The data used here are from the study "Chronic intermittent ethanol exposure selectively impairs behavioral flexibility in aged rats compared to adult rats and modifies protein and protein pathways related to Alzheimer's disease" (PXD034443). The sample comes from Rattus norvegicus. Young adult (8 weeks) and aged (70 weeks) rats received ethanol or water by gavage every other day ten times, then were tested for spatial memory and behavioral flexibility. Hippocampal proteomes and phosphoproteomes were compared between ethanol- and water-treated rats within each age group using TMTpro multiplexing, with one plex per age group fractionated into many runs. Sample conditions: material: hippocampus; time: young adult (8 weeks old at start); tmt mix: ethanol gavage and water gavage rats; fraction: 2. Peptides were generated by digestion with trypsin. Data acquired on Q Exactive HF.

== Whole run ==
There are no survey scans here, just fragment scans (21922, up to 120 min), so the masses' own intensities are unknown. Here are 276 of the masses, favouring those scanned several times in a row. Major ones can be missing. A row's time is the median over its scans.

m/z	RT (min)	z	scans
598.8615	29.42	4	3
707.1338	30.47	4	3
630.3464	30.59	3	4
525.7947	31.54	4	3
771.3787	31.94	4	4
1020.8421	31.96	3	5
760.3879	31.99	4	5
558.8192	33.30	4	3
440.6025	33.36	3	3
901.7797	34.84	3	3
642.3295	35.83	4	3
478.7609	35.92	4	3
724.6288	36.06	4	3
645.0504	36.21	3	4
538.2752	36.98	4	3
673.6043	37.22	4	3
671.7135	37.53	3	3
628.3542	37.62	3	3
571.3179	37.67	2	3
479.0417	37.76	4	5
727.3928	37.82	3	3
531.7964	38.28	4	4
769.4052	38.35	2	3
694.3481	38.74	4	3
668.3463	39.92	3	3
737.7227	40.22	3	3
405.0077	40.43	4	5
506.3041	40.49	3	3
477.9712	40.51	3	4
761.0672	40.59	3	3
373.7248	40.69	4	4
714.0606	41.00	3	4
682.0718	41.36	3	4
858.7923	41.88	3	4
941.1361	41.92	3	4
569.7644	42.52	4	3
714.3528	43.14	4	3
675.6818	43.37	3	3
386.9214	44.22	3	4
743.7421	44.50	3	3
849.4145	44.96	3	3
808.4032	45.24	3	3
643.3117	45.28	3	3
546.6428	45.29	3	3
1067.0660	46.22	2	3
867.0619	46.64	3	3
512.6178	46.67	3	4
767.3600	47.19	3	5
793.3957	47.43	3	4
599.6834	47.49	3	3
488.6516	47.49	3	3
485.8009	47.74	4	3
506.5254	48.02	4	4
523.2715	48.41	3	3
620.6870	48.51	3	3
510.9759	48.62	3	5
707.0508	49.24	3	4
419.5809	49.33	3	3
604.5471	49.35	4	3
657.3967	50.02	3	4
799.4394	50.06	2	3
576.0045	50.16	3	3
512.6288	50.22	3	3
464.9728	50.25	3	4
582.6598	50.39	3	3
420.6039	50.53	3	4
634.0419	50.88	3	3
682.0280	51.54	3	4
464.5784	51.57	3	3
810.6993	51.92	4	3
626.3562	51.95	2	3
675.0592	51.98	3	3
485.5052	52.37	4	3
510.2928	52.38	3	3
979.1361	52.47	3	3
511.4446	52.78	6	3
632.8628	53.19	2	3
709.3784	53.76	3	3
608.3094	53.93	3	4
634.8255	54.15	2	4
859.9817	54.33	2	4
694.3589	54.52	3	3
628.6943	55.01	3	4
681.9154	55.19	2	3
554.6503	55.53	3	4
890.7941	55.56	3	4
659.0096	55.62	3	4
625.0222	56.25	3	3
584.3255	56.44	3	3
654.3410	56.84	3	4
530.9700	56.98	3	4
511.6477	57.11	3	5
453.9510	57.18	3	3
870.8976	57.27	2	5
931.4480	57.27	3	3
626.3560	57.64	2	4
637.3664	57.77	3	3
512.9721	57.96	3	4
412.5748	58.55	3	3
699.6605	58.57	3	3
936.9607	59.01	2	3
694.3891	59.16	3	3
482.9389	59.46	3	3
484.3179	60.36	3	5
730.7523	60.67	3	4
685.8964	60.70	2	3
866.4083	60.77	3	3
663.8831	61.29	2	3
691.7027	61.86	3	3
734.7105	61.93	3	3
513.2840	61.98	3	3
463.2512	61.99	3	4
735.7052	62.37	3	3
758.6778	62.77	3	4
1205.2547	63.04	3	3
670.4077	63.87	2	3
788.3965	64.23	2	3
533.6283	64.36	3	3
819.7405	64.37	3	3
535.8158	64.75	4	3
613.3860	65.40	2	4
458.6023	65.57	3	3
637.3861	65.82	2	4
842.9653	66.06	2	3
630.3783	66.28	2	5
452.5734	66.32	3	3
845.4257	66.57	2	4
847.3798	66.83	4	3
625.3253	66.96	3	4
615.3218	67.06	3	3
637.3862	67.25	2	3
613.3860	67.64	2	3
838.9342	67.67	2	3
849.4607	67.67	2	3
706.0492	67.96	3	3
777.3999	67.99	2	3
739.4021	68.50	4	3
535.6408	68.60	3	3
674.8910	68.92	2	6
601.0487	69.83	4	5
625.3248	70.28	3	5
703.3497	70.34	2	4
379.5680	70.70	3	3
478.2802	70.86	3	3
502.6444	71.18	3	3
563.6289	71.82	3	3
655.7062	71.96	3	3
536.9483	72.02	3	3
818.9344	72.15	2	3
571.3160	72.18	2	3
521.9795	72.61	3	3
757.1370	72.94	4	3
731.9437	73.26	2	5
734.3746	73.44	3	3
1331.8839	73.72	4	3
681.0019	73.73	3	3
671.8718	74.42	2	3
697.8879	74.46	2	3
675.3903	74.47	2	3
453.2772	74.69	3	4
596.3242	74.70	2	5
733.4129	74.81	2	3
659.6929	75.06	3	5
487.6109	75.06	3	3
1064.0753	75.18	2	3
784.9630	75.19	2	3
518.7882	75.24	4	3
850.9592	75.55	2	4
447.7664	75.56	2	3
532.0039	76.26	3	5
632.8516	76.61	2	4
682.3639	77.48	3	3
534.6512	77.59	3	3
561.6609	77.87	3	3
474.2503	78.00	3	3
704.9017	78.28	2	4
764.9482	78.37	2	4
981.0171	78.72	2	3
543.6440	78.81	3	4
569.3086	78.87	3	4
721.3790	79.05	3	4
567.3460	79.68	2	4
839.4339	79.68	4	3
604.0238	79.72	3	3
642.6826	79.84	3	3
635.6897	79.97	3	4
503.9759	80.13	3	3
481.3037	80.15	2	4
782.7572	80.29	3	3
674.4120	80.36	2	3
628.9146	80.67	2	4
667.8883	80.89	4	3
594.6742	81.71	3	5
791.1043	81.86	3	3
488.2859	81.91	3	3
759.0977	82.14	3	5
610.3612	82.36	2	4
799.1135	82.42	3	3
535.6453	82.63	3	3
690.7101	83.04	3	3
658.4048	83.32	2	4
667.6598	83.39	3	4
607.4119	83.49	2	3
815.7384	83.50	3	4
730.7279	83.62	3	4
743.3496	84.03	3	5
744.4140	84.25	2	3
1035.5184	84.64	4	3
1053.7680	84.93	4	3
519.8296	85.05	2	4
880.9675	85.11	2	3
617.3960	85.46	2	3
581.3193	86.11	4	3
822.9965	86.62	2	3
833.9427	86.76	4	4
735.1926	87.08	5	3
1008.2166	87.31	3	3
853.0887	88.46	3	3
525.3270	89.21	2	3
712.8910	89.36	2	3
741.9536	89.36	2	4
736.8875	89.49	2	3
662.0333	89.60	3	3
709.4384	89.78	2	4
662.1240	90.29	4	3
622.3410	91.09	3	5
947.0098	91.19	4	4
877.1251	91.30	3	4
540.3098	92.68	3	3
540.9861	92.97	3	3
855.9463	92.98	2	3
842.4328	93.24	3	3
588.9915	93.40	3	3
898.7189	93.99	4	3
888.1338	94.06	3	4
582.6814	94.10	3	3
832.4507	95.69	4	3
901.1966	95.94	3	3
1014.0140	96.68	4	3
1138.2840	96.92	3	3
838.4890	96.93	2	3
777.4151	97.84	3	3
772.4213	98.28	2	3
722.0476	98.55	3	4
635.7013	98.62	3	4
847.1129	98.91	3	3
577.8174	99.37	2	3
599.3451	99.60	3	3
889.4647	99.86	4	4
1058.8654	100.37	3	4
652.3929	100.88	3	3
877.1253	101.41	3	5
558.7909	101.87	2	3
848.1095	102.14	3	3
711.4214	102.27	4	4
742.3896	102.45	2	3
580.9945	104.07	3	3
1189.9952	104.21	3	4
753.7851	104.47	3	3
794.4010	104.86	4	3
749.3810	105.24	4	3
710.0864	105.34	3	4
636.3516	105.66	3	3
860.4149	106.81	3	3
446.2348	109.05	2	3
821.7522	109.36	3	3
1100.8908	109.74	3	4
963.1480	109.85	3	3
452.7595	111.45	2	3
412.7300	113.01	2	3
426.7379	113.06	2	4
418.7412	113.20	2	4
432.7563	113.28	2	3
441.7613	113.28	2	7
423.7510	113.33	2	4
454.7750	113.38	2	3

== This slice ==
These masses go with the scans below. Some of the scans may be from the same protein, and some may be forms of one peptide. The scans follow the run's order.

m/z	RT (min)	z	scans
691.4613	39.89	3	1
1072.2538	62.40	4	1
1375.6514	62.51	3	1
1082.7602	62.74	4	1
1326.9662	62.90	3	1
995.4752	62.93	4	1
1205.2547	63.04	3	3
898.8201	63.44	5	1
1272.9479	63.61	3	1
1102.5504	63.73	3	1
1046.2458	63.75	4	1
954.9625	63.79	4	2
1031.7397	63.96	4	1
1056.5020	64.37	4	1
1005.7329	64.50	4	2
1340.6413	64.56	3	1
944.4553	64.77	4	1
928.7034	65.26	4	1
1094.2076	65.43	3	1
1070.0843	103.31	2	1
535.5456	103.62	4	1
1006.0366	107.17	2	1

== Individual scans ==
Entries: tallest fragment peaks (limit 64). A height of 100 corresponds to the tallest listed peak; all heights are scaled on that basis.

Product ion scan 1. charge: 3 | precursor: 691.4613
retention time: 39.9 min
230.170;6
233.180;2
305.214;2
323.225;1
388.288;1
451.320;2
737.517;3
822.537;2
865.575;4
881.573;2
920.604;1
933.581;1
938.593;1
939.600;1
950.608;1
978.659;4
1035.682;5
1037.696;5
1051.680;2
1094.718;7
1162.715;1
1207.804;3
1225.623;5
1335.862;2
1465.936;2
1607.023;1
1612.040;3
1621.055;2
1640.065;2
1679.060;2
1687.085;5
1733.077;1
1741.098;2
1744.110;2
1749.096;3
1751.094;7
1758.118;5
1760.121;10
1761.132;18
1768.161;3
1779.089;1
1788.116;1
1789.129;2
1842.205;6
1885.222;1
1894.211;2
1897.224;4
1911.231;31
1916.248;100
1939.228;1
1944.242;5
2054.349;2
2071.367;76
Likeliest peptide: (+304.21)-K(+304.21)QLGPGK(+304.21)K(+304.21)
Confidence: probable
Peak identities: y1 +K(+304.21) = 451.320, y4 +PGK(+304.21) = 1037.696, y5 +G = 1094.718, y6 +L = 1207.804, y7 +Q = 1335.862, b1 +(+304.21)-K(+304.21) = 737.517, b2 +Q = 865.575, b3 +L = 978.659, b4 +G = 1035.682, tag ion = 305.214

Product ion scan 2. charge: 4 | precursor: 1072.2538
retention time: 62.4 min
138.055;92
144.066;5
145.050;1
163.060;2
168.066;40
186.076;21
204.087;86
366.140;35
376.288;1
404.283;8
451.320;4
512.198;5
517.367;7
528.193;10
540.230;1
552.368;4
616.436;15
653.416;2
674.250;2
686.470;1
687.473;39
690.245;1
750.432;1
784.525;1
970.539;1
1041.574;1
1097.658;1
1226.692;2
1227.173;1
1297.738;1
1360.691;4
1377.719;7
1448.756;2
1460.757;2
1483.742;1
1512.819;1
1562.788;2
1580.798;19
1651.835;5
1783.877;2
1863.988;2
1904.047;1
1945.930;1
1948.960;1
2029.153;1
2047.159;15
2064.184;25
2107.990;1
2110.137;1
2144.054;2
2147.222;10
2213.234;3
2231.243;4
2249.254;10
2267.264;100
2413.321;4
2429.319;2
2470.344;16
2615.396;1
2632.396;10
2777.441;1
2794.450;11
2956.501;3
Likeliest peptide: (+304.21)-VLVAPPSEEANTTK(+304.21), glycosylated (about 2222 Da of glycan, composition uncertain)
Confidence: probable
Peak identities: y1 +K(+304.21) = 451.320, y2 +T = 552.368, y3 +T = 653.416, y10 = 1377.719, y11 +A = 1448.756, b1 +(+304.21)-V = 404.283, b2 +L = 517.367, b3 +V = 616.436, b4 +A = 687.473, b5 +P = 784.525, b8 +PSE = 1097.658, b9 +E = 1226.692, b10 +A = 1297.738, b12 +NT = 1512.819, y4-NH3 = 750.432, y10-NH3 = 1360.691, a1 = 376.288, HexNAc fragment = 138.055, HexNAc fragment = 144.066, HexNAc-2H2O = 168.066, HexNAc-H2O = 186.076, HexNAc = 204.087, HexHexNAc = 366.140, HexHexNAcFuc = 512.198, Hex2HexNAc = 528.193, Y0 = 2064.184, Y1 = 2267.264, Y1+Fuc = 2413.321, Y2 = 2470.344, Y3 = 2632.396, Y4 = 2794.450, Y5 = 2956.501, int PPSEE = 540.230

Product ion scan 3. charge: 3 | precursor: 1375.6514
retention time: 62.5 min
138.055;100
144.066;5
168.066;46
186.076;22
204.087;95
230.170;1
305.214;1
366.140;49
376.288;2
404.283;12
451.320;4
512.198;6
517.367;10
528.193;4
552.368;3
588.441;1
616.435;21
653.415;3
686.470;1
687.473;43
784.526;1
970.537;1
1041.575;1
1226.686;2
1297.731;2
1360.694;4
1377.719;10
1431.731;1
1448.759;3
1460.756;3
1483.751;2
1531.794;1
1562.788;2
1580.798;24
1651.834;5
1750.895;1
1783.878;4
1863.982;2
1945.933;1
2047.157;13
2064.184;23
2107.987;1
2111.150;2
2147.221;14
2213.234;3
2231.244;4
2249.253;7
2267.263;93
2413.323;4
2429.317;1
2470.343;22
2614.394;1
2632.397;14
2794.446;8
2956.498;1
Likeliest peptide: (+304.21)-VLVAPPSEEANTTK(+304.21) carrying about 2061 Da of N-glycan of unsettled composition
Confidence: probable
Peak identities: y1 +K(+304.21) = 451.320, y2 +T = 552.368, y3 +T = 653.415, y10 = 1377.719, y11 +A = 1448.759, b1 +(+304.21)-V = 404.283, b2 +L = 517.367, b3 +V = 616.435, b4 +A = 687.473, b5 +P = 784.526, b9 = 1226.686, b10 +A = 1297.731, y10-NH3 = 1360.694, y11-NH3 = 1431.731, a1 = 376.288, a3 = 588.441, HexNAc fragment = 138.055, HexNAc fragment = 144.066, HexNAc-2H2O = 168.066, HexNAc-H2O = 186.076, HexNAc = 204.087, HexHexNAc = 366.140, HexHexNAcFuc = 512.198, Hex2HexNAc = 528.193, Y0 = 2064.184, Y1 = 2267.263, Y1+Fuc = 2413.323, Y2 = 2470.343, Y3 = 2632.397, Y4 = 2794.446, Y5 = 2956.498, tag ion = 305.214

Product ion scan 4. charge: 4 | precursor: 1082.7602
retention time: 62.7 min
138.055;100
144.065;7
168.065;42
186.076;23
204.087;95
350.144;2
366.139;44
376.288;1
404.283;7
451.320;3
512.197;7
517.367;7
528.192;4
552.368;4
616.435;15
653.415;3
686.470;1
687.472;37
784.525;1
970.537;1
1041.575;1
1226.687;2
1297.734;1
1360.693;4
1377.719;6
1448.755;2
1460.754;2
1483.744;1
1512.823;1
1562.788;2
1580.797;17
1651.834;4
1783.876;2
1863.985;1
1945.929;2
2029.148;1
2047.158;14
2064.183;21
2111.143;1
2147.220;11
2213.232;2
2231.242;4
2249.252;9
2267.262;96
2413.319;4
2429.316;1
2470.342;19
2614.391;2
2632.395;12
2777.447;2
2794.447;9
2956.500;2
Likeliest peptide: (+304.21)-VLVAPPSEEANTTK(+304.21) with an N-glycan of about 2264 Da, composition not settled
Confidence: probable
Peak identities: y1 +K(+304.21) = 451.320, y2 +T = 552.368, y3 +T = 653.415, y10 = 1377.719, y11 +A = 1448.755, b1 +(+304.21)-V = 404.283, b2 +L = 517.367, b3 +V = 616.435, b4 +A = 687.472, b5 +P = 784.525, b9 = 1226.687, b10 +A = 1297.734, b12 +NT = 1512.823, y10-NH3 = 1360.693, a1 = 376.288, HexNAc fragment = 138.055, HexNAc fragment = 144.065, HexNAc-2H2O = 168.065, HexNAc-H2O = 186.076, HexNAc = 204.087, HexHexNAc = 366.139, HexHexNAcFuc = 512.197, Hex2HexNAc = 528.192, Y0 = 2064.183, Y1 = 2267.262, Y1+Fuc = 2413.319, Y2 = 2470.342, Y3 = 2632.395, Y4 = 2794.447, Y5 = 2956.500

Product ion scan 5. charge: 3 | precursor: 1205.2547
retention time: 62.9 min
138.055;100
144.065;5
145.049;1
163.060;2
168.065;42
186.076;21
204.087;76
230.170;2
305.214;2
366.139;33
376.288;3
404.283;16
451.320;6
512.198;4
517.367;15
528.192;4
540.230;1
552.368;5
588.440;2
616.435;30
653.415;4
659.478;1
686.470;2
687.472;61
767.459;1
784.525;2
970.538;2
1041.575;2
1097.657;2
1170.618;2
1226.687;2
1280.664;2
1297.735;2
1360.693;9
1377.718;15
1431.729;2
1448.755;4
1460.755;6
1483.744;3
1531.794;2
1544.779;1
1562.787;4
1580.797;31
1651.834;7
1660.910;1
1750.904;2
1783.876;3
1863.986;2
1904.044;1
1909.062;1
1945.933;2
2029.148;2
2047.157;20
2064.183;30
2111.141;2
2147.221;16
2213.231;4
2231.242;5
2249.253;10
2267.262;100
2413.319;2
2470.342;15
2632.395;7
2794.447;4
Likeliest peptide: (+304.21)-VLVAPPSEEANTTK(+304.21), glycosylated (about 1550 Da of glycan, composition uncertain)
Confidence: probable
Peak identities: y1 +K(+304.21) = 451.320, y2 +T = 552.368, y3 +T = 653.415, y4 +N = 767.459, y9 = 1280.664, y10 +P = 1377.718, y11 +A = 1448.755, y13 +LV = 1660.910, b1 +(+304.21)-V = 404.283, b2 +L = 517.367, b3 +V = 616.435, b4 +A = 687.472, b5 +P = 784.525, b8 +PSE = 1097.657, b9 +E = 1226.687, b10 +A = 1297.735, y10-NH3 = 1360.693, y11-NH3 = 1431.729, a1 = 376.288, a3 = 588.440, a4 = 659.478, HexNAc fragment = 138.055, HexNAc fragment = 144.065, HexNAc-2H2O = 168.065, HexNAc-H2O = 186.076, HexNAc = 204.087, HexHexNAc = 366.139, HexHexNAcFuc = 512.198, Hex2HexNAc = 528.192, Y0 = 2064.183, Y1 = 2267.262, Y1+Fuc = 2413.319, Y2 = 2470.342, Y3 = 2632.395, Y4 = 2794.447, int PPSEE = 540.230, tag ion = 305.214

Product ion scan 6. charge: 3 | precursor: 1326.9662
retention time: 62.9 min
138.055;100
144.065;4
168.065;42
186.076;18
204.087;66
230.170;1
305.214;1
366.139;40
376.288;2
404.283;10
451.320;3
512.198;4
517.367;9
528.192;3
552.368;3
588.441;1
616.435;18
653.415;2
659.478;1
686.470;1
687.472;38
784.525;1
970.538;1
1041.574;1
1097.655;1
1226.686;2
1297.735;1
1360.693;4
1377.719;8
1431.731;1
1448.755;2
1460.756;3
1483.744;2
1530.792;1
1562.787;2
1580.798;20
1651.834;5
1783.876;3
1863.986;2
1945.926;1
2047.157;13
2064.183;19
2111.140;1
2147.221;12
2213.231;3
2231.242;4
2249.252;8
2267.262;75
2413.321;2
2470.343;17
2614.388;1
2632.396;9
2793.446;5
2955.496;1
Likeliest peptide: (+304.21)-VLVAPPSEEANTTK(+304.21) plus an N-glycan near 1915 Da; its composition is open
Confidence: probable
Peak identities: y1 +K(+304.21) = 451.320, y2 +T = 552.368, y3 +T = 653.415, y10 = 1377.719, y11 +A = 1448.755, b1 +(+304.21)-V = 404.283, b2 +L = 517.367, b3 +V = 616.435, b4 +A = 687.472, b5 +P = 784.525, b8 +PSE = 1097.655, b9 +E = 1226.686, b10 +A = 1297.735, y10-NH3 = 1360.693, y11-NH3 = 1431.731, y12-NH3 = 1530.792, a1 = 376.288, a3 = 588.441, a4 = 659.478, HexNAc fragment = 138.055, HexNAc fragment = 144.065, HexNAc-2H2O = 168.065, HexNAc-H2O = 186.076, HexNAc = 204.087, HexHexNAc = 366.139, HexHexNAcFuc = 512.198, Hex2HexNAc = 528.192, Y0 = 2064.183, Y1 = 2267.262, Y1+Fuc = 2413.321, Y2 = 2470.343, Y3 = 2632.396, tag ion = 305.214

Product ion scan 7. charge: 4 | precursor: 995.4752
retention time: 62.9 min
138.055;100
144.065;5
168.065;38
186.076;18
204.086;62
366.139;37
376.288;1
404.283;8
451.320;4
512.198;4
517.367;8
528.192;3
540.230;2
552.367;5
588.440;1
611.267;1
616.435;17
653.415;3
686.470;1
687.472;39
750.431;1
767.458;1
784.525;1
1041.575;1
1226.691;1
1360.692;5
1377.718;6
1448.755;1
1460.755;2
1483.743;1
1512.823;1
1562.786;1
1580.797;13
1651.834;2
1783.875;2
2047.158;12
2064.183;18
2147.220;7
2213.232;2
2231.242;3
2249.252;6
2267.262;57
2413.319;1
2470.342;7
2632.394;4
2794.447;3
Likeliest peptide: (+304.21)-VLVAPPSEEANTTK(+304.21) plus an N-glycan near 1915 Da; its composition is open
Confidence: probable
Peak identities: y1 +K(+304.21) = 451.320, y2 +T = 552.367, y3 +T = 653.415, y4 +N = 767.458, y10 = 1377.718, y11 +A = 1448.755, b1 +(+304.21)-V = 404.283, b2 +L = 517.367, b3 +V = 616.435, b4 +A = 687.472, b5 +P = 784.525, b9 = 1226.691, b12 +ANT = 1512.823, y4-NH3 = 750.431, y10-NH3 = 1360.692, a1 = 376.288, a3 = 588.440, HexNAc fragment = 138.055, HexNAc fragment = 144.065, HexNAc-2H2O = 168.065, HexNAc-H2O = 186.076, HexNAc = 204.086, HexHexNAc = 366.139, HexHexNAcFuc = 512.198, Hex2HexNAc = 528.192, Y0 = 2064.183, Y1 = 2267.262, Y1+Fuc = 2413.319, Y2 = 2470.342, Y3 = 2632.394, Y4 = 2794.447, int PPSEE = 540.230, int PPSEEA = 611.267

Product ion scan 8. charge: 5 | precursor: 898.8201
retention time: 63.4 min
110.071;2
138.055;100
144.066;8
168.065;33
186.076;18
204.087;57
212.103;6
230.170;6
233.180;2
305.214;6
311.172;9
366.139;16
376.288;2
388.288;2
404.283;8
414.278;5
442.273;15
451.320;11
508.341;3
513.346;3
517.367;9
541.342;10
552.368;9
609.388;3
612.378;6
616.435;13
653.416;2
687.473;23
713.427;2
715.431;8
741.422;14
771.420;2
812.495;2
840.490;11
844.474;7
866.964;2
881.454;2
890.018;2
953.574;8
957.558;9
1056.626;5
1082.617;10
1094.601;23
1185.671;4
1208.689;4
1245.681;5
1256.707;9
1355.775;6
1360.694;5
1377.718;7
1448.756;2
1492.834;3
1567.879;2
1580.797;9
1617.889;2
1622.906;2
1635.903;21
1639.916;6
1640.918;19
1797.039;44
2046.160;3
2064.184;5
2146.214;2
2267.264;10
Likeliest peptide: (+304.21)-VLVAPPSEEANTTK(+304.21) plus an N-glycan near 2426 Da; its composition is open
Confidence: probable
Peak identities: y1 +K(+304.21) = 451.320, y2 +T = 552.368, y3 +T = 653.416, y10 = 1377.718, y11 +A = 1448.756, b1 +(+304.21)-V = 404.283, b2 +L = 517.367, b3 +V = 616.435, b4 +A = 687.473, y10-NH3 = 1360.694, b9-H2O = 1208.689, a1 = 376.288, HexNAc fragment = 138.055, HexNAc fragment = 144.066, HexNAc-2H2O = 168.065, HexNAc-H2O = 186.076, HexNAc = 204.087, HexHexNAc = 366.139, Y0 = 2064.184, Y1 = 2267.264, tag ion = 305.214

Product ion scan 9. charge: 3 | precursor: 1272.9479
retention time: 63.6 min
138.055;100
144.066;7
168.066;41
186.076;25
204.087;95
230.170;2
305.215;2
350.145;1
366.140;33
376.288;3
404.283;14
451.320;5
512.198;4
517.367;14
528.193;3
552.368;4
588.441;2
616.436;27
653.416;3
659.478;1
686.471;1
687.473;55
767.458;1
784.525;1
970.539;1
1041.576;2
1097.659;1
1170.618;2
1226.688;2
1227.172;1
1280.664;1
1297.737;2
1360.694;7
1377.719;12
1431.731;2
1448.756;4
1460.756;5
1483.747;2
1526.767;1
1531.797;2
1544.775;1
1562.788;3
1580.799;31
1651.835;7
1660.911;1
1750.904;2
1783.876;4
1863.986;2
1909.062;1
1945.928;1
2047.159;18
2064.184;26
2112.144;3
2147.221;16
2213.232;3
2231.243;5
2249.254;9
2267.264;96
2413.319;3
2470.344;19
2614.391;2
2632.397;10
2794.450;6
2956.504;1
Likeliest peptide: (+304.21)-VLVAPPSEEANTTK(+304.21) carrying about 1753 Da of N-glycan of unsettled composition
Confidence: probable
Peak identities: y1 +K(+304.21) = 451.320, y2 +T = 552.368, y3 +T = 653.416, y4 +N = 767.458, y9 = 1280.664, y10 +P = 1377.719, y11 +A = 1448.756, y13 +LV = 1660.911, b1 +(+304.21)-V = 404.283, b2 +L = 517.367, b3 +V = 616.436, b4 +A = 687.473, b5 +P = 784.525, b8 +PSE = 1097.659, b9 +E = 1226.688, b10 +A = 1297.737, y10-NH3 = 1360.694, y11-NH3 = 1431.731, a1 = 376.288, a3 = 588.441, a4 = 659.478, HexNAc fragment = 138.055, HexNAc fragment = 144.066, HexNAc-2H2O = 168.066, HexNAc-H2O = 186.076, HexNAc = 204.087, HexHexNAc = 366.140, HexHexNAcFuc = 512.198, Hex2HexNAc = 528.193, Y0 = 2064.184, Y1 = 2267.264, Y1+Fuc = 2413.319, Y2 = 2470.344, Y3 = 2632.397, Y4 = 2794.450, Y5 = 2956.504, tag ion = 305.215

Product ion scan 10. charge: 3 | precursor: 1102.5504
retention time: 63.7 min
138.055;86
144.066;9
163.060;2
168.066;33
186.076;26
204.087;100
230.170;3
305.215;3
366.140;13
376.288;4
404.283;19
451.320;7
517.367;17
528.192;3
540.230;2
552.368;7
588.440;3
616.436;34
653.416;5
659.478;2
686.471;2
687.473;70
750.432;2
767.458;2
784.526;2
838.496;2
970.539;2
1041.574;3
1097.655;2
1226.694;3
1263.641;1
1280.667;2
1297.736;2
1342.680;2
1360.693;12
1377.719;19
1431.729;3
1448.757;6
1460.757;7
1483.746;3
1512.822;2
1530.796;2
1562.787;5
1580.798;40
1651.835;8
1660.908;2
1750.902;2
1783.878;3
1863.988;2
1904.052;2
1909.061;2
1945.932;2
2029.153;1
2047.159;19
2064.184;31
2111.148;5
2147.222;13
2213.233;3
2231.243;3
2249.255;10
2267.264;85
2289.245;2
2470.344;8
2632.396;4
Likeliest peptide: (+304.21)-VLVAPPSEEANTTK(+304.21) carrying about 1241 Da of N-glycan of unsettled composition
Confidence: probable
Peak identities: y1 +K(+304.21) = 451.320, y2 +T = 552.368, y3 +T = 653.416, y4 +N = 767.458, y5 +A = 838.496, y9 = 1280.667, y10 +P = 1377.719, y11 +A = 1448.757, y13 +LV = 1660.908, b1 +(+304.21)-V = 404.283, b2 +L = 517.367, b3 +V = 616.436, b4 +A = 687.473, b5 +P = 784.526, b8 +PSE = 1097.655, b9 +E = 1226.694, b10 +A = 1297.736, b12 +NT = 1512.822, y4-NH3 = 750.432, y9-NH3 = 1263.641, y10-NH3 = 1360.693, y11-NH3 = 1431.729, y12-NH3 = 1530.796, a1 = 376.288, a3 = 588.440, a4 = 659.478, HexNAc fragment = 138.055, HexNAc fragment = 144.066, HexNAc-2H2O = 168.066, HexNAc-H2O = 186.076, HexNAc = 204.087, HexHexNAc = 366.140, Hex2HexNAc = 528.192, Y0 = 2064.184, Y1 = 2267.264, Y2 = 2470.344, Y3 = 2632.396, int PPSEE = 540.230, tag ion = 305.215

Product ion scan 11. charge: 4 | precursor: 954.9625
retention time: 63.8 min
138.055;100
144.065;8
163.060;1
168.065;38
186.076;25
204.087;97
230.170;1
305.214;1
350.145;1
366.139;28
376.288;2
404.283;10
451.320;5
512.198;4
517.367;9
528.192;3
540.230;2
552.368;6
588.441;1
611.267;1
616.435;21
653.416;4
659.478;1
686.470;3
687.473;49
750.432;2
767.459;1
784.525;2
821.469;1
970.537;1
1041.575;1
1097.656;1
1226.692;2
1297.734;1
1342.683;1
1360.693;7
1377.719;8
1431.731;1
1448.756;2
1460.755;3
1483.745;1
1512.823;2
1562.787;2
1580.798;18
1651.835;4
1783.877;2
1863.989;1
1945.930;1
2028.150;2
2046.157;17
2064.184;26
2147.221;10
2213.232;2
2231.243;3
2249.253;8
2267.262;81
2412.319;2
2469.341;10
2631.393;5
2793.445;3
Likeliest peptide: (+304.21)-VLVAPPSEEANTTK(+304.21) with an N-glycan of about 1753 Da, composition not settled
Confidence: probable
Peak identities: y1 +K(+304.21) = 451.320, y2 +T = 552.368, y3 +T = 653.416, y4 +N = 767.459, y10 = 1377.719, y11 +A = 1448.756, b1 +(+304.21)-V = 404.283, b2 +L = 517.367, b3 +V = 616.435, b4 +A = 687.473, b5 +P = 784.525, b8 +PSE = 1097.656, b9 +E = 1226.692, b10 +A = 1297.734, b12 +NT = 1512.823, y4-NH3 = 750.432, y5-NH3 = 821.469, y10-NH3 = 1360.693, y11-NH3 = 1431.731, a1 = 376.288, a3 = 588.441, a4 = 659.478, HexNAc fragment = 138.055, HexNAc fragment = 144.065, HexNAc-2H2O = 168.065, HexNAc-H2O = 186.076, HexNAc = 204.087, HexHexNAc = 366.139, HexHexNAcFuc = 512.198, Hex2HexNAc = 528.192, Y0 = 2064.184, Y1 = 2267.262, int PPSEE = 540.230, int PPSEEA = 611.267, tag ion = 305.214

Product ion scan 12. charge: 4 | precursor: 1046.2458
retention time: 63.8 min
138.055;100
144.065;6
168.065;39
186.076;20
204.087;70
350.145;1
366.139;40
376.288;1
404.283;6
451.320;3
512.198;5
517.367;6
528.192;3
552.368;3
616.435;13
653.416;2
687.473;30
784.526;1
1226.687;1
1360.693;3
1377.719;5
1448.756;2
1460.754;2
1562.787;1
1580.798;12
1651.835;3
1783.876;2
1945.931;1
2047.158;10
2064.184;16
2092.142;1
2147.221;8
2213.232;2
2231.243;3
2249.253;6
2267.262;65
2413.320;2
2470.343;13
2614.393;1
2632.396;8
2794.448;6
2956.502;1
Likeliest peptide: (+304.21)-VLVAPPSEEANTTK(+304.21), glycosylated (about 2118 Da of glycan, composition uncertain)
Confidence: probable
Peak identities: y1 +K(+304.21) = 451.320, y2 +T = 552.368, y3 +T = 653.416, y10 = 1377.719, y11 +A = 1448.756, b1 +(+304.21)-V = 404.283, b2 +L = 517.367, b3 +V = 616.435, b4 +A = 687.473, b5 +P = 784.526, b9 = 1226.687, y10-NH3 = 1360.693, a1 = 376.288, HexNAc fragment = 138.055, HexNAc fragment = 144.065, HexNAc-2H2O = 168.065, HexNAc-H2O = 186.076, HexNAc = 204.087, HexHexNAc = 366.139, HexHexNAcFuc = 512.198, Hex2HexNAc = 528.192, Y0 = 2064.184, Y1 = 2267.262, Y1+Fuc = 2413.320, Y2 = 2470.343, Y3 = 2632.396, Y4 = 2794.448, Y5 = 2956.502

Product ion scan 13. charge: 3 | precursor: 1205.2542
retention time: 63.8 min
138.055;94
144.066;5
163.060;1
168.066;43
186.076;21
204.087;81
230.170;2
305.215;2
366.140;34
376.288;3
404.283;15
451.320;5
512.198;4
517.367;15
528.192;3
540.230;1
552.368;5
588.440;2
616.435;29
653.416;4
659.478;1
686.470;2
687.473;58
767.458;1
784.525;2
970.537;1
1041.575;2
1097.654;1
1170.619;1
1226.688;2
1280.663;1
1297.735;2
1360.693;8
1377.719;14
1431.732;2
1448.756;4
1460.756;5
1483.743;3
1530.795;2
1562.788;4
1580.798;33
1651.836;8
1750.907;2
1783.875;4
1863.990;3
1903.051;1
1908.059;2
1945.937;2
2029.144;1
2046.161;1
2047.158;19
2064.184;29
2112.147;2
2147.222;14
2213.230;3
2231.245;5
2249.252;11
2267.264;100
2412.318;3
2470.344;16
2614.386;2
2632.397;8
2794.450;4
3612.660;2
Likeliest peptide: (+304.21)-VLVAPPSEEANTTK(+304.21) with an N-glycan of about 1550 Da, composition not settled
Confidence: probable
Peak identities: y1 +K(+304.21) = 451.320, y2 +T = 552.368, y3 +T = 653.416, y4 +N = 767.458, y9 = 1280.663, y10 +P = 1377.719, y11 +A = 1448.756, b1 +(+304.21)-V = 404.283, b2 +L = 517.367, b3 +V = 616.435, b4 +A = 687.473, b5 +P = 784.525, b8 +PSE = 1097.654, b9 +E = 1226.688, b10 +A = 1297.735, y10-NH3 = 1360.693, y11-NH3 = 1431.732, y12-NH3 = 1530.795, a1 = 376.288, a3 = 588.440, a4 = 659.478, HexNAc fragment = 138.055, HexNAc fragment = 144.066, HexNAc-2H2O = 168.066, HexNAc-H2O = 186.076, HexNAc = 204.087, HexHexNAc = 366.140, HexHexNAcFuc = 512.198, Hex2HexNAc = 528.192, Y0 = 2064.184, Y1 = 2267.264, Y2 = 2470.344, Y3 = 2632.397, Y4 = 2794.450, int PPSEE = 540.230, tag ion = 305.215

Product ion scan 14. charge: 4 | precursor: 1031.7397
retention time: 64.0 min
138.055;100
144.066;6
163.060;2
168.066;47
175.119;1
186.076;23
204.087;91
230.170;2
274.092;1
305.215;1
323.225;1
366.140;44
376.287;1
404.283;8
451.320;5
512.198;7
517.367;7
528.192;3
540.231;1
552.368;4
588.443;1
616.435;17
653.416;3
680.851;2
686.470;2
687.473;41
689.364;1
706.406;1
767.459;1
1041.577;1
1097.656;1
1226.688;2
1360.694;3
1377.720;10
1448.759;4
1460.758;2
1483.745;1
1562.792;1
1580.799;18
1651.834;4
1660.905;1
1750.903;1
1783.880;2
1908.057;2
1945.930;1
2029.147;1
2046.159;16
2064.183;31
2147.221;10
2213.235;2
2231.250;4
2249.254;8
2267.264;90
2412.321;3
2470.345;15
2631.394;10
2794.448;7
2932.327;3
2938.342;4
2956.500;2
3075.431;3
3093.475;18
Likeliest peptide: (+304.21)-VLVAPPSEEANTTK(+304.21), glycosylated (about 2060 Da of glycan, composition uncertain)
Confidence: probable
Peak identities: y1 +K(+304.21) = 451.320, y2 +T = 552.368, y3 +T = 653.416, y4 +N = 767.459, y10 = 1377.720, y10²⁺ = 689.364, y11 +A = 1448.759, y13 +LV = 1660.905, b1 +(+304.21)-V = 404.283, b2 +L = 517.367, b3 +V = 616.435, b4 +A = 687.473, b8 = 1097.656, b9 +E = 1226.688, y10-NH3 = 1360.694, y10-NH3²⁺ = 680.851, a1 = 376.287, a3 = 588.443, HexNAc fragment = 138.055, HexNAc fragment = 144.066, HexNAc-2H2O = 168.066, HexNAc-H2O = 186.076, HexNAc = 204.087, NeuAc-H2O = 274.092, HexHexNAc = 366.140, HexHexNAcFuc = 512.198, Hex2HexNAc = 528.192, Y0 = 2064.183, Y1 = 2267.264, Y2 = 2470.345, Y4 = 2794.448, Y5 = 2956.500, int PPSEE = 540.231, tag ion = 305.215

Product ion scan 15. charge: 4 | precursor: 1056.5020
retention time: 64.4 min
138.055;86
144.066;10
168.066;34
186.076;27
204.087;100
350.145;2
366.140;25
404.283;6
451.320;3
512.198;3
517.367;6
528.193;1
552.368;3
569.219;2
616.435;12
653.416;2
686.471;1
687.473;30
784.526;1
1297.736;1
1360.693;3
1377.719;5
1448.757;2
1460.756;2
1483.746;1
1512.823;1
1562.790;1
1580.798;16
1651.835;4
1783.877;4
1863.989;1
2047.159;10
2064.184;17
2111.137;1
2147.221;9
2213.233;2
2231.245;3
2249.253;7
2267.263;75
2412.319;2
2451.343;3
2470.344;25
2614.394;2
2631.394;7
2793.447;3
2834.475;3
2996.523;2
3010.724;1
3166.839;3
Likeliest peptide: (+304.21)-VLVAPPSEEANTTK(+304.21), glycosylated (about 2159 Da of glycan, composition uncertain)
Confidence: probable
Peak identities: y1 +K(+304.21) = 451.320, y2 +T = 552.368, y3 +T = 653.416, y10 = 1377.719, y11 +A = 1448.757, b1 +(+304.21)-V = 404.283, b2 +L = 517.367, b3 +V = 616.435, b4 +A = 687.473, b5 +P = 784.526, b10 = 1297.736, b12 +NT = 1512.823, y10-NH3 = 1360.693, HexNAc fragment = 138.055, HexNAc fragment = 144.066, HexNAc-2H2O = 168.066, HexNAc-H2O = 186.076, HexNAc = 204.087, HexHexNAc = 366.140, HexHexNAcFuc = 512.198, Hex2HexNAc = 528.193, Y0 = 2064.184, Y1 = 2267.263, Y2 = 2470.344

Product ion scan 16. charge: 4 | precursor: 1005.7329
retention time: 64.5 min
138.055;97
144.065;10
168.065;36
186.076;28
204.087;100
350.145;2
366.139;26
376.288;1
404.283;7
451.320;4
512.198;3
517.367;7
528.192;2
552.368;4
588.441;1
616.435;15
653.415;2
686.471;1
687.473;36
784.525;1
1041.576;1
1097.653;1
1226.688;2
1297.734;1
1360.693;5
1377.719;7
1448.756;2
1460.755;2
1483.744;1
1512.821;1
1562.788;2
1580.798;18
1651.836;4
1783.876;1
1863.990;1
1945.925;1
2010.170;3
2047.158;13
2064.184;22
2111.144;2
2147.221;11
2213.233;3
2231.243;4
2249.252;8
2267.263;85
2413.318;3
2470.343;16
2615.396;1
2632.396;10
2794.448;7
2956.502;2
Likeliest peptide: (+304.21)-VLVAPPSEEANTTK(+304.21) with an N-glycan of about 1956 Da, composition not settled
Confidence: probable
Peak identities: y1 +K(+304.21) = 451.320, y2 +T = 552.368, y3 +T = 653.415, y10 = 1377.719, y11 +A = 1448.756, b1 +(+304.21)-V = 404.283, b2 +L = 517.367, b3 +V = 616.435, b4 +A = 687.473, b5 +P = 784.525, b8 +PSE = 1097.653, b9 +E = 1226.688, b10 +A = 1297.734, b12 +NT = 1512.821, y10-NH3 = 1360.693, a1 = 376.288, a3 = 588.441, HexNAc fragment = 138.055, HexNAc fragment = 144.065, HexNAc-2H2O = 168.065, HexNAc-H2O = 186.076, HexNAc = 204.087, HexHexNAc = 366.139, HexHexNAcFuc = 512.198, Hex2HexNAc = 528.192, Y0 = 2064.184, Y1 = 2267.263, Y1+Fuc = 2413.318, Y2 = 2470.343, Y3 = 2632.396, Y4 = 2794.448, Y5 = 2956.502

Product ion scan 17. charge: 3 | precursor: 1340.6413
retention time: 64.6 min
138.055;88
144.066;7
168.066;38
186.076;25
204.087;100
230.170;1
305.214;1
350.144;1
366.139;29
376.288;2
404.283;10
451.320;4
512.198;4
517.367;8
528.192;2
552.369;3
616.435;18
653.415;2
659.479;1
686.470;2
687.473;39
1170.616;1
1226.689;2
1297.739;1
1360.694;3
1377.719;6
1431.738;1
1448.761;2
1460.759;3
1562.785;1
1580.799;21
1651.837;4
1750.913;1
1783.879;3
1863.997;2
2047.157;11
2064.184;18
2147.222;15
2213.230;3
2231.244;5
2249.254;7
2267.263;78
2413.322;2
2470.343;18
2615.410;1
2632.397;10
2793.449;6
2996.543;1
Likeliest peptide: (+304.21)-VLVAPPSEEANTTK(+304.21) plus an N-glycan near 1956 Da; its composition is open
Confidence: probable
Peak identities: y1 +K(+304.21) = 451.320, y2 +T = 552.369, y3 +T = 653.415, y10 = 1377.719, y11 +A = 1448.761, b1 +(+304.21)-V = 404.283, b2 +L = 517.367, b3 +V = 616.435, b4 +A = 687.473, b9 = 1226.689, b10 +A = 1297.739, y10-NH3 = 1360.694, y11-NH3 = 1431.738, a1 = 376.288, a4 = 659.479, HexNAc fragment = 138.055, HexNAc fragment = 144.066, HexNAc-2H2O = 168.066, HexNAc-H2O = 186.076, HexNAc = 204.087, HexHexNAc = 366.139, HexHexNAcFuc = 512.198, Hex2HexNAc = 528.192, Y0 = 2064.184, Y1 = 2267.263, Y1+Fuc = 2413.322, Y2 = 2470.343, Y3 = 2632.397, tag ion = 305.214

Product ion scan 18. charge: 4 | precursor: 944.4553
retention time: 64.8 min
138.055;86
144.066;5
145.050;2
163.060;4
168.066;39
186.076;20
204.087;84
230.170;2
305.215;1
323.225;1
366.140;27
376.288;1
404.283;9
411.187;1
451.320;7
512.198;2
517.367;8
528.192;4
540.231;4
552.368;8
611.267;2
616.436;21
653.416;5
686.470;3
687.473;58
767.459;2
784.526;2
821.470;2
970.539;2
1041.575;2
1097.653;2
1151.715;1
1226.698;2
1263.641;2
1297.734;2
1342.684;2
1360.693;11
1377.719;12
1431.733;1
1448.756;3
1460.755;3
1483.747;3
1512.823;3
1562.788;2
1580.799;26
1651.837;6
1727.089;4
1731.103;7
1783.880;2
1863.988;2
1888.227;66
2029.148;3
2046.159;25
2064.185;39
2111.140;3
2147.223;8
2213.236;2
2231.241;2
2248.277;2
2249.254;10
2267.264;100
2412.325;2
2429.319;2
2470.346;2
Likeliest peptide: (+304.21)-VLVAPPSEEANTTK(+304.21), glycosylated (about 1711 Da of glycan, composition uncertain)
Confidence: probable
Peak identities: y1 +K(+304.21) = 451.320, y2 +T = 552.368, y3 +T = 653.416, y4 +N = 767.459, y10 = 1377.719, y11 +A = 1448.756, b1 +(+304.21)-V = 404.283, b2 +L = 517.367, b3 +V = 616.436, b4 +A = 687.473, b5 +P = 784.526, b8 +PSE = 1097.653, b9 +E = 1226.698, b10 +A = 1297.734, b12 +NT = 1512.823, y5-NH3 = 821.470, y9-NH3 = 1263.641, y10-NH3 = 1360.693, y11-NH3 = 1431.733, a1 = 376.288, HexNAc fragment = 138.055, HexNAc fragment = 144.066, HexNAc-2H2O = 168.066, HexNAc-H2O = 186.076, HexNAc = 204.087, HexHexNAc = 366.140, Hex2HexNAc = 528.192, Y0 = 2064.185, Y1 = 2267.264, Y2 = 2470.346, int PPSE = 411.187, int PPSEE = 540.231, int PPSEEA = 611.267, tag ion = 305.215

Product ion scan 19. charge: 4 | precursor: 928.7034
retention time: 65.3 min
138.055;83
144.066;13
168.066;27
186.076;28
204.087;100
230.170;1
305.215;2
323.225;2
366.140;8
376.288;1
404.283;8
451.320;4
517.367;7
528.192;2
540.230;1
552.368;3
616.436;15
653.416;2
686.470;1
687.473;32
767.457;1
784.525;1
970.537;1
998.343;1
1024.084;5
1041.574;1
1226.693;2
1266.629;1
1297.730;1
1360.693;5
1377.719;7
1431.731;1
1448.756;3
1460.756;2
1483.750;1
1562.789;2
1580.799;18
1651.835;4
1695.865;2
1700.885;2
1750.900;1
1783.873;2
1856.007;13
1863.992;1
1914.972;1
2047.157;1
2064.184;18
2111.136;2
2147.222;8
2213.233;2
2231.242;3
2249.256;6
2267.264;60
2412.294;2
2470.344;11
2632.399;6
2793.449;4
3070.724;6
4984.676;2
Likeliest peptide: (+304.21)-VLVAPPSEEANTTK(+304.21), glycosylated (about 1648 Da of glycan, composition uncertain)
Confidence: probable
Peak identities: y1 +K(+304.21) = 451.320, y2 +T = 552.368, y3 +T = 653.416, y4 +N = 767.457, y10 = 1377.719, y11 +A = 1448.756, b1 +(+304.21)-V = 404.283, b2 +L = 517.367, b3 +V = 616.436, b4 +A = 687.473, b5 +P = 784.525, b9 = 1226.693, b10 +A = 1297.730, y10-NH3 = 1360.693, y11-NH3 = 1431.731, a1 = 376.288, HexNAc fragment = 138.055, HexNAc fragment = 144.066, HexNAc-2H2O = 168.066, HexNAc-H2O = 186.076, HexNAc = 204.087, HexHexNAc = 366.140, Hex2HexNAc = 528.192, Y0 = 2064.184, Y1 = 2267.264, Y2 = 2470.344, Y3 = 2632.399, int PPSEE = 540.230, tag ion = 305.215

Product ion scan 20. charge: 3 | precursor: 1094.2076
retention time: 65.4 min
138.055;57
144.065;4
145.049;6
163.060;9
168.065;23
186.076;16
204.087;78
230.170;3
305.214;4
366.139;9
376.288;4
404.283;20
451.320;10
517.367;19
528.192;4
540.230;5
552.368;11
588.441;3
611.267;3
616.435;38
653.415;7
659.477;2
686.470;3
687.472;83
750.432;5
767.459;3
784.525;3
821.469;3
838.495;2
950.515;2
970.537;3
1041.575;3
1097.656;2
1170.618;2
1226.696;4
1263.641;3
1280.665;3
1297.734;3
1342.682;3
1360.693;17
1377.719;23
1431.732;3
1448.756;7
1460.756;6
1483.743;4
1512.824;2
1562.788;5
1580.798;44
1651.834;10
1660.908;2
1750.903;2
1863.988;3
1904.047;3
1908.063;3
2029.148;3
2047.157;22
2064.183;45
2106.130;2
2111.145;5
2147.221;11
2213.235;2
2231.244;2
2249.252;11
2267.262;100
Likeliest peptide: (+304.21)-VLVAPPSEEAN(+1216.42)TTK(+304.21)
Confidence: probable
Peak identities: y1 +K(+304.21) = 451.320, y2 +T = 552.368, y3 +T = 653.415, y4 +N = 767.459, y5 +A = 838.495, y9 = 1280.665, y10 +P = 1377.719, y11 +A = 1448.756, y13 +LV = 1660.908, b1 +(+304.21)-V = 404.283, b2 +L = 517.367, b3 +V = 616.435, b4 +A = 687.472, b5 +P = 784.525, b8 +PSE = 1097.656, b9 +E = 1226.696, b10 +A = 1297.734, b12 +NT = 1512.824, y4-NH3 = 750.432, y5-NH3 = 821.469, y6-NH3 = 950.515, y9-NH3 = 1263.641, y10-NH3 = 1360.693, y11-NH3 = 1431.732, a1 = 376.288, a3 = 588.441, a4 = 659.477, HexNAc fragment = 138.055, HexNAc fragment = 144.065, HexNAc-2H2O = 168.065, HexNAc-H2O = 186.076, HexNAc = 204.087, HexHexNAc = 366.139, Hex2HexNAc = 528.192, Y0 = 2064.183, Y1 = 2267.262, int PPSEE = 540.230, int PPSEEA = 611.267, tag ion = 305.214

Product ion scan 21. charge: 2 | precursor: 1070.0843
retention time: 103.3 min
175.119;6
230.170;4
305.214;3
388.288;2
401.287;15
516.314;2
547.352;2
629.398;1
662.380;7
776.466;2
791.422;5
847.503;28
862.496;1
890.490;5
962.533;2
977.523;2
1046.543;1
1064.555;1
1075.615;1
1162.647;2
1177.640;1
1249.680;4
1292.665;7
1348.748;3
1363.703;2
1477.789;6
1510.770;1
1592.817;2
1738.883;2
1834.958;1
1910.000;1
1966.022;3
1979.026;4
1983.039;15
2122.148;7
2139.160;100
Likeliest peptide: K(+304.21)NDEVSSLDAFLDLIR
Confidence: probable
Peak identities: y1 +R = 175.119, y3 +LI = 401.287, y4 +D = 516.314, y5 +L = 629.398, y6 +F = 776.466, y7 +A = 847.503, y8 +D = 962.533, y9 +L = 1075.615, y10 +S = 1162.647, y11 +S = 1249.680, y12 +V = 1348.748, y13 +E = 1477.789, y14 +D = 1592.817, b2 +K(+304.21)N = 547.352, b3 +D = 662.380, b4 +E = 791.422, b5 +V = 890.490, b6 +S = 977.523, b7 +S = 1064.555, b8 +L = 1177.640, b9 +D = 1292.665, b10 +A = 1363.703, b11 +F = 1510.770, b13 +LD = 1738.883, b7-H2O = 1046.543, a5 = 862.496, p = 2139.160, tag ion = 305.214

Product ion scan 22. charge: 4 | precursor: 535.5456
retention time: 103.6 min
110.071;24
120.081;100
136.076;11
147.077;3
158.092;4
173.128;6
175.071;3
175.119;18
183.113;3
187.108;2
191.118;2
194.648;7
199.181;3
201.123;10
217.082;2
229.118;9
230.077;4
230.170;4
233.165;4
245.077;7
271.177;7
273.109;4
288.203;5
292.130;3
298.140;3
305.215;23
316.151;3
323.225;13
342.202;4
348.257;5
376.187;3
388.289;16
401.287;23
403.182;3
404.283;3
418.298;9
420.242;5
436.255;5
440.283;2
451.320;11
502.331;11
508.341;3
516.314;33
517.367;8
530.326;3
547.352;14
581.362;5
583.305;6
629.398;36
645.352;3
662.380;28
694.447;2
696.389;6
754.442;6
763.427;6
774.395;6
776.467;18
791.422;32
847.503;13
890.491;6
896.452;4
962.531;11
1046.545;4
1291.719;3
Same neutral mass as scan 21, at another charge and at about the same time. The peaks in common include that scan's b5, y1, y3, y4, y5, y6, y7 and y8.
Likeliest peptide: K(+304.21)NDEVSSLDAFLDLIR
Confidence: uncertain
Alternatives: (+304.21)-KNDEVSSLDAFLDLIR, uncertain
The fragments leave the site open.
Peak identities (first sequence): y1 +R = 175.119, y2 +I = 288.203, y3 +L = 401.287, y4 +D = 516.314, y5 +L = 629.398, y6 +F = 776.467, y7 +A = 847.503, y8 +D = 962.531, b2 +K(+304.21)N = 547.352, b3 +D = 662.380, b4 +E = 791.422, b5 +V = 890.491, y1-NH3 = 158.092, y2-NH3 = 271.177, b2-NH3 = 530.326, b3-NH3 = 645.352, b4-NH3 = 774.395, b7-H2O = 1046.545, a4 = 763.427, int SS-CO = 147.077, int SL-CO = 173.128, int SS = 175.071, int SL-H2O = 183.113, int VS = 187.108, int SL = 201.123, int DE-CO = 217.082, int EV = 229.118, int ND = 230.077, int DE = 245.077, int EVS-H2O = 298.140, int EVS = 316.151, int LDL = 342.202, int FLD = 376.187, int EVSS = 403.182, immonium F = 120.081, tag ion = 305.215

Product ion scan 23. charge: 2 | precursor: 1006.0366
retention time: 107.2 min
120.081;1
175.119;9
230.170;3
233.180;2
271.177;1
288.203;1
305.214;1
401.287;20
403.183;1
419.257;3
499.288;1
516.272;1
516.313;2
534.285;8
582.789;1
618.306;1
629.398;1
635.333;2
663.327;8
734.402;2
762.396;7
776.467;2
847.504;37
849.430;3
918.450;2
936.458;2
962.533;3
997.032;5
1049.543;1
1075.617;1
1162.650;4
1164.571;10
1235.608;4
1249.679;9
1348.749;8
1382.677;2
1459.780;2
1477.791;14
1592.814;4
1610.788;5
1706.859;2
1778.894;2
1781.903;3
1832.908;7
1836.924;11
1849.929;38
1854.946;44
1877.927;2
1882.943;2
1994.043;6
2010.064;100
Relative to scan 21, the neutral mass is about 128.10 Da lighter. Recurring here: scan 21's y7, y8, y9, y10, y11, y12, y13 and y14. Shifted by that mass: scan 21's b2 to 419.257 (b1 here), b3 to 534.285 (b2 here), b4 to 663.327 (b3 here), b5 to 762.396 (b4 here), b6 to 849.430 (b5 here).
Likeliest peptide: (+304.21)-NDEVSSLDAFLDLIR
Confidence: secure
Peak identities: y1 +R = 175.119, y2 +I = 288.203, y3 +L = 401.287, y4 +D = 516.313, y5 +L = 629.398, y6 +F = 776.467, y7 +A = 847.504, y8 +D = 962.533, y9 +L = 1075.617, y10 +S = 1162.650, y11 +S = 1249.679, y12 +V = 1348.749, y13 +E = 1477.791, y14 +D = 1592.814, b1 +(+304.21)-N = 419.257, b2 +D = 534.285, b3 +E = 663.327, b4 +V = 762.396, b5 +S = 849.430, b6 +S = 936.458, b7 +L = 1049.543, b8 +D = 1164.571, b9 +A = 1235.608, b10 +F = 1382.677, b12 +LD = 1610.788, y2-NH3 = 271.177, y4-NH3 = 499.288, y13-H2O = 1459.780, b2-H2O = 516.272, b6-H2O = 918.450, b13-NH3 = 1706.859, a3 = 635.333, a4 = 734.402, p-H2O²⁺ = 997.032, int EVSS = 403.183, immonium F = 120.081, tag ion = 305.214

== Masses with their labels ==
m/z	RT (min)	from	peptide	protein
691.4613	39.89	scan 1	(+304.21)-K(+304.21)QLGPGK(+304.21)K(+304.21)	Slc1a2
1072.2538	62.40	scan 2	(+304.21)-VLVAPPSEEANTTK(+304.21), glycosylated (about 2222 Da of glycan, composition uncertain)	Slc1a2
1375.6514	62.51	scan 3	(+304.21)-VLVAPPSEEANTTK(+304.21) carrying about 2061 Da of N-glycan of unsettled composition	Slc1a2
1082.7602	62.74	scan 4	(+304.21)-VLVAPPSEEANTTK(+304.21) carrying about 2264 Da of N-glycan of unsettled composition	Slc1a2
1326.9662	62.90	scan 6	(+304.21)-VLVAPPSEEANTTK(+304.21) with an N-glycan of about 1915 Da, composition not settled	Slc1a2
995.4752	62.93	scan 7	(+304.21)-VLVAPPSEEANTTK(+304.21) with an N-glycan of about 1915 Da, composition not settled	Slc1a2
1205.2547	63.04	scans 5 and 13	(+304.21)-VLVAPPSEEANTTK(+304.21) carrying about 1550 Da of N-glycan of unsettled composition	Slc1a2
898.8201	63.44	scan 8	(+304.21)-VLVAPPSEEANTTK(+304.21), glycosylated (about 2426 Da of glycan, composition uncertain)	Slc1a2
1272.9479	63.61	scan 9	(+304.21)-VLVAPPSEEANTTK(+304.21), glycosylated (about 1753 Da of glycan, composition uncertain)	Slc1a2
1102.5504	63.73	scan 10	(+304.21)-VLVAPPSEEANTTK(+304.21) plus an N-glycan near 1241 Da; its composition is open	Slc1a2
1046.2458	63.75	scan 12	(+304.21)-VLVAPPSEEANTTK(+304.21) carrying about 2118 Da of N-glycan of unsettled composition	Slc1a2
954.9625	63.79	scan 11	(+304.21)-VLVAPPSEEANTTK(+304.21) with an N-glycan of about 1753 Da, composition not settled	Slc1a2
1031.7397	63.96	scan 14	(+304.21)-VLVAPPSEEANTTK(+304.21) with an N-glycan of about 2060 Da, composition not settled	Slc1a2
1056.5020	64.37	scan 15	(+304.21)-VLVAPPSEEANTTK(+304.21) plus an N-glycan near 2159 Da; its composition is open	Slc1a2
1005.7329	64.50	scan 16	(+304.21)-VLVAPPSEEANTTK(+304.21) with an N-glycan of about 1956 Da, composition not settled	Slc1a2
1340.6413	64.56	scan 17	(+304.21)-VLVAPPSEEANTTK(+304.21), glycosylated (about 1956 Da of glycan, composition uncertain)	Slc1a2
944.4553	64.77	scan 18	(+304.21)-VLVAPPSEEANTTK(+304.21), glycosylated (about 1711 Da of glycan, composition uncertain)	Slc1a2
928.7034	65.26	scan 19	(+304.21)-VLVAPPSEEANTTK(+304.21) with an N-glycan of about 1648 Da, composition not settled	Slc1a2
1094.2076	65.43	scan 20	(+304.21)-VLVAPPSEEAN(+1216.42)TTK(+304.21)	Slc1a2
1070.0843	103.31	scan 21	K(+304.21)NDEVSSLDAFLDLIR	Slc1a2
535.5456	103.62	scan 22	K(+304.21)NDEVSSLDAFLDLIR (site uncertain)	Slc1a2
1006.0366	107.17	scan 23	(+304.21)-NDEVSSLDAFLDLIR	Slc1a2

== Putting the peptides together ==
- Scans 1, 2, 3, 4, 5, 6, 7, 8, 9, 10, 11, 12, 13, 14, 15, 16, 17, 18, 19, 20, 21, 22 and 23: 4 peptides of Excitatory amino acid transporter 2 (Slc1a2, P31596). These scans cover residues 151-173 and 195-208 of its 573 residues.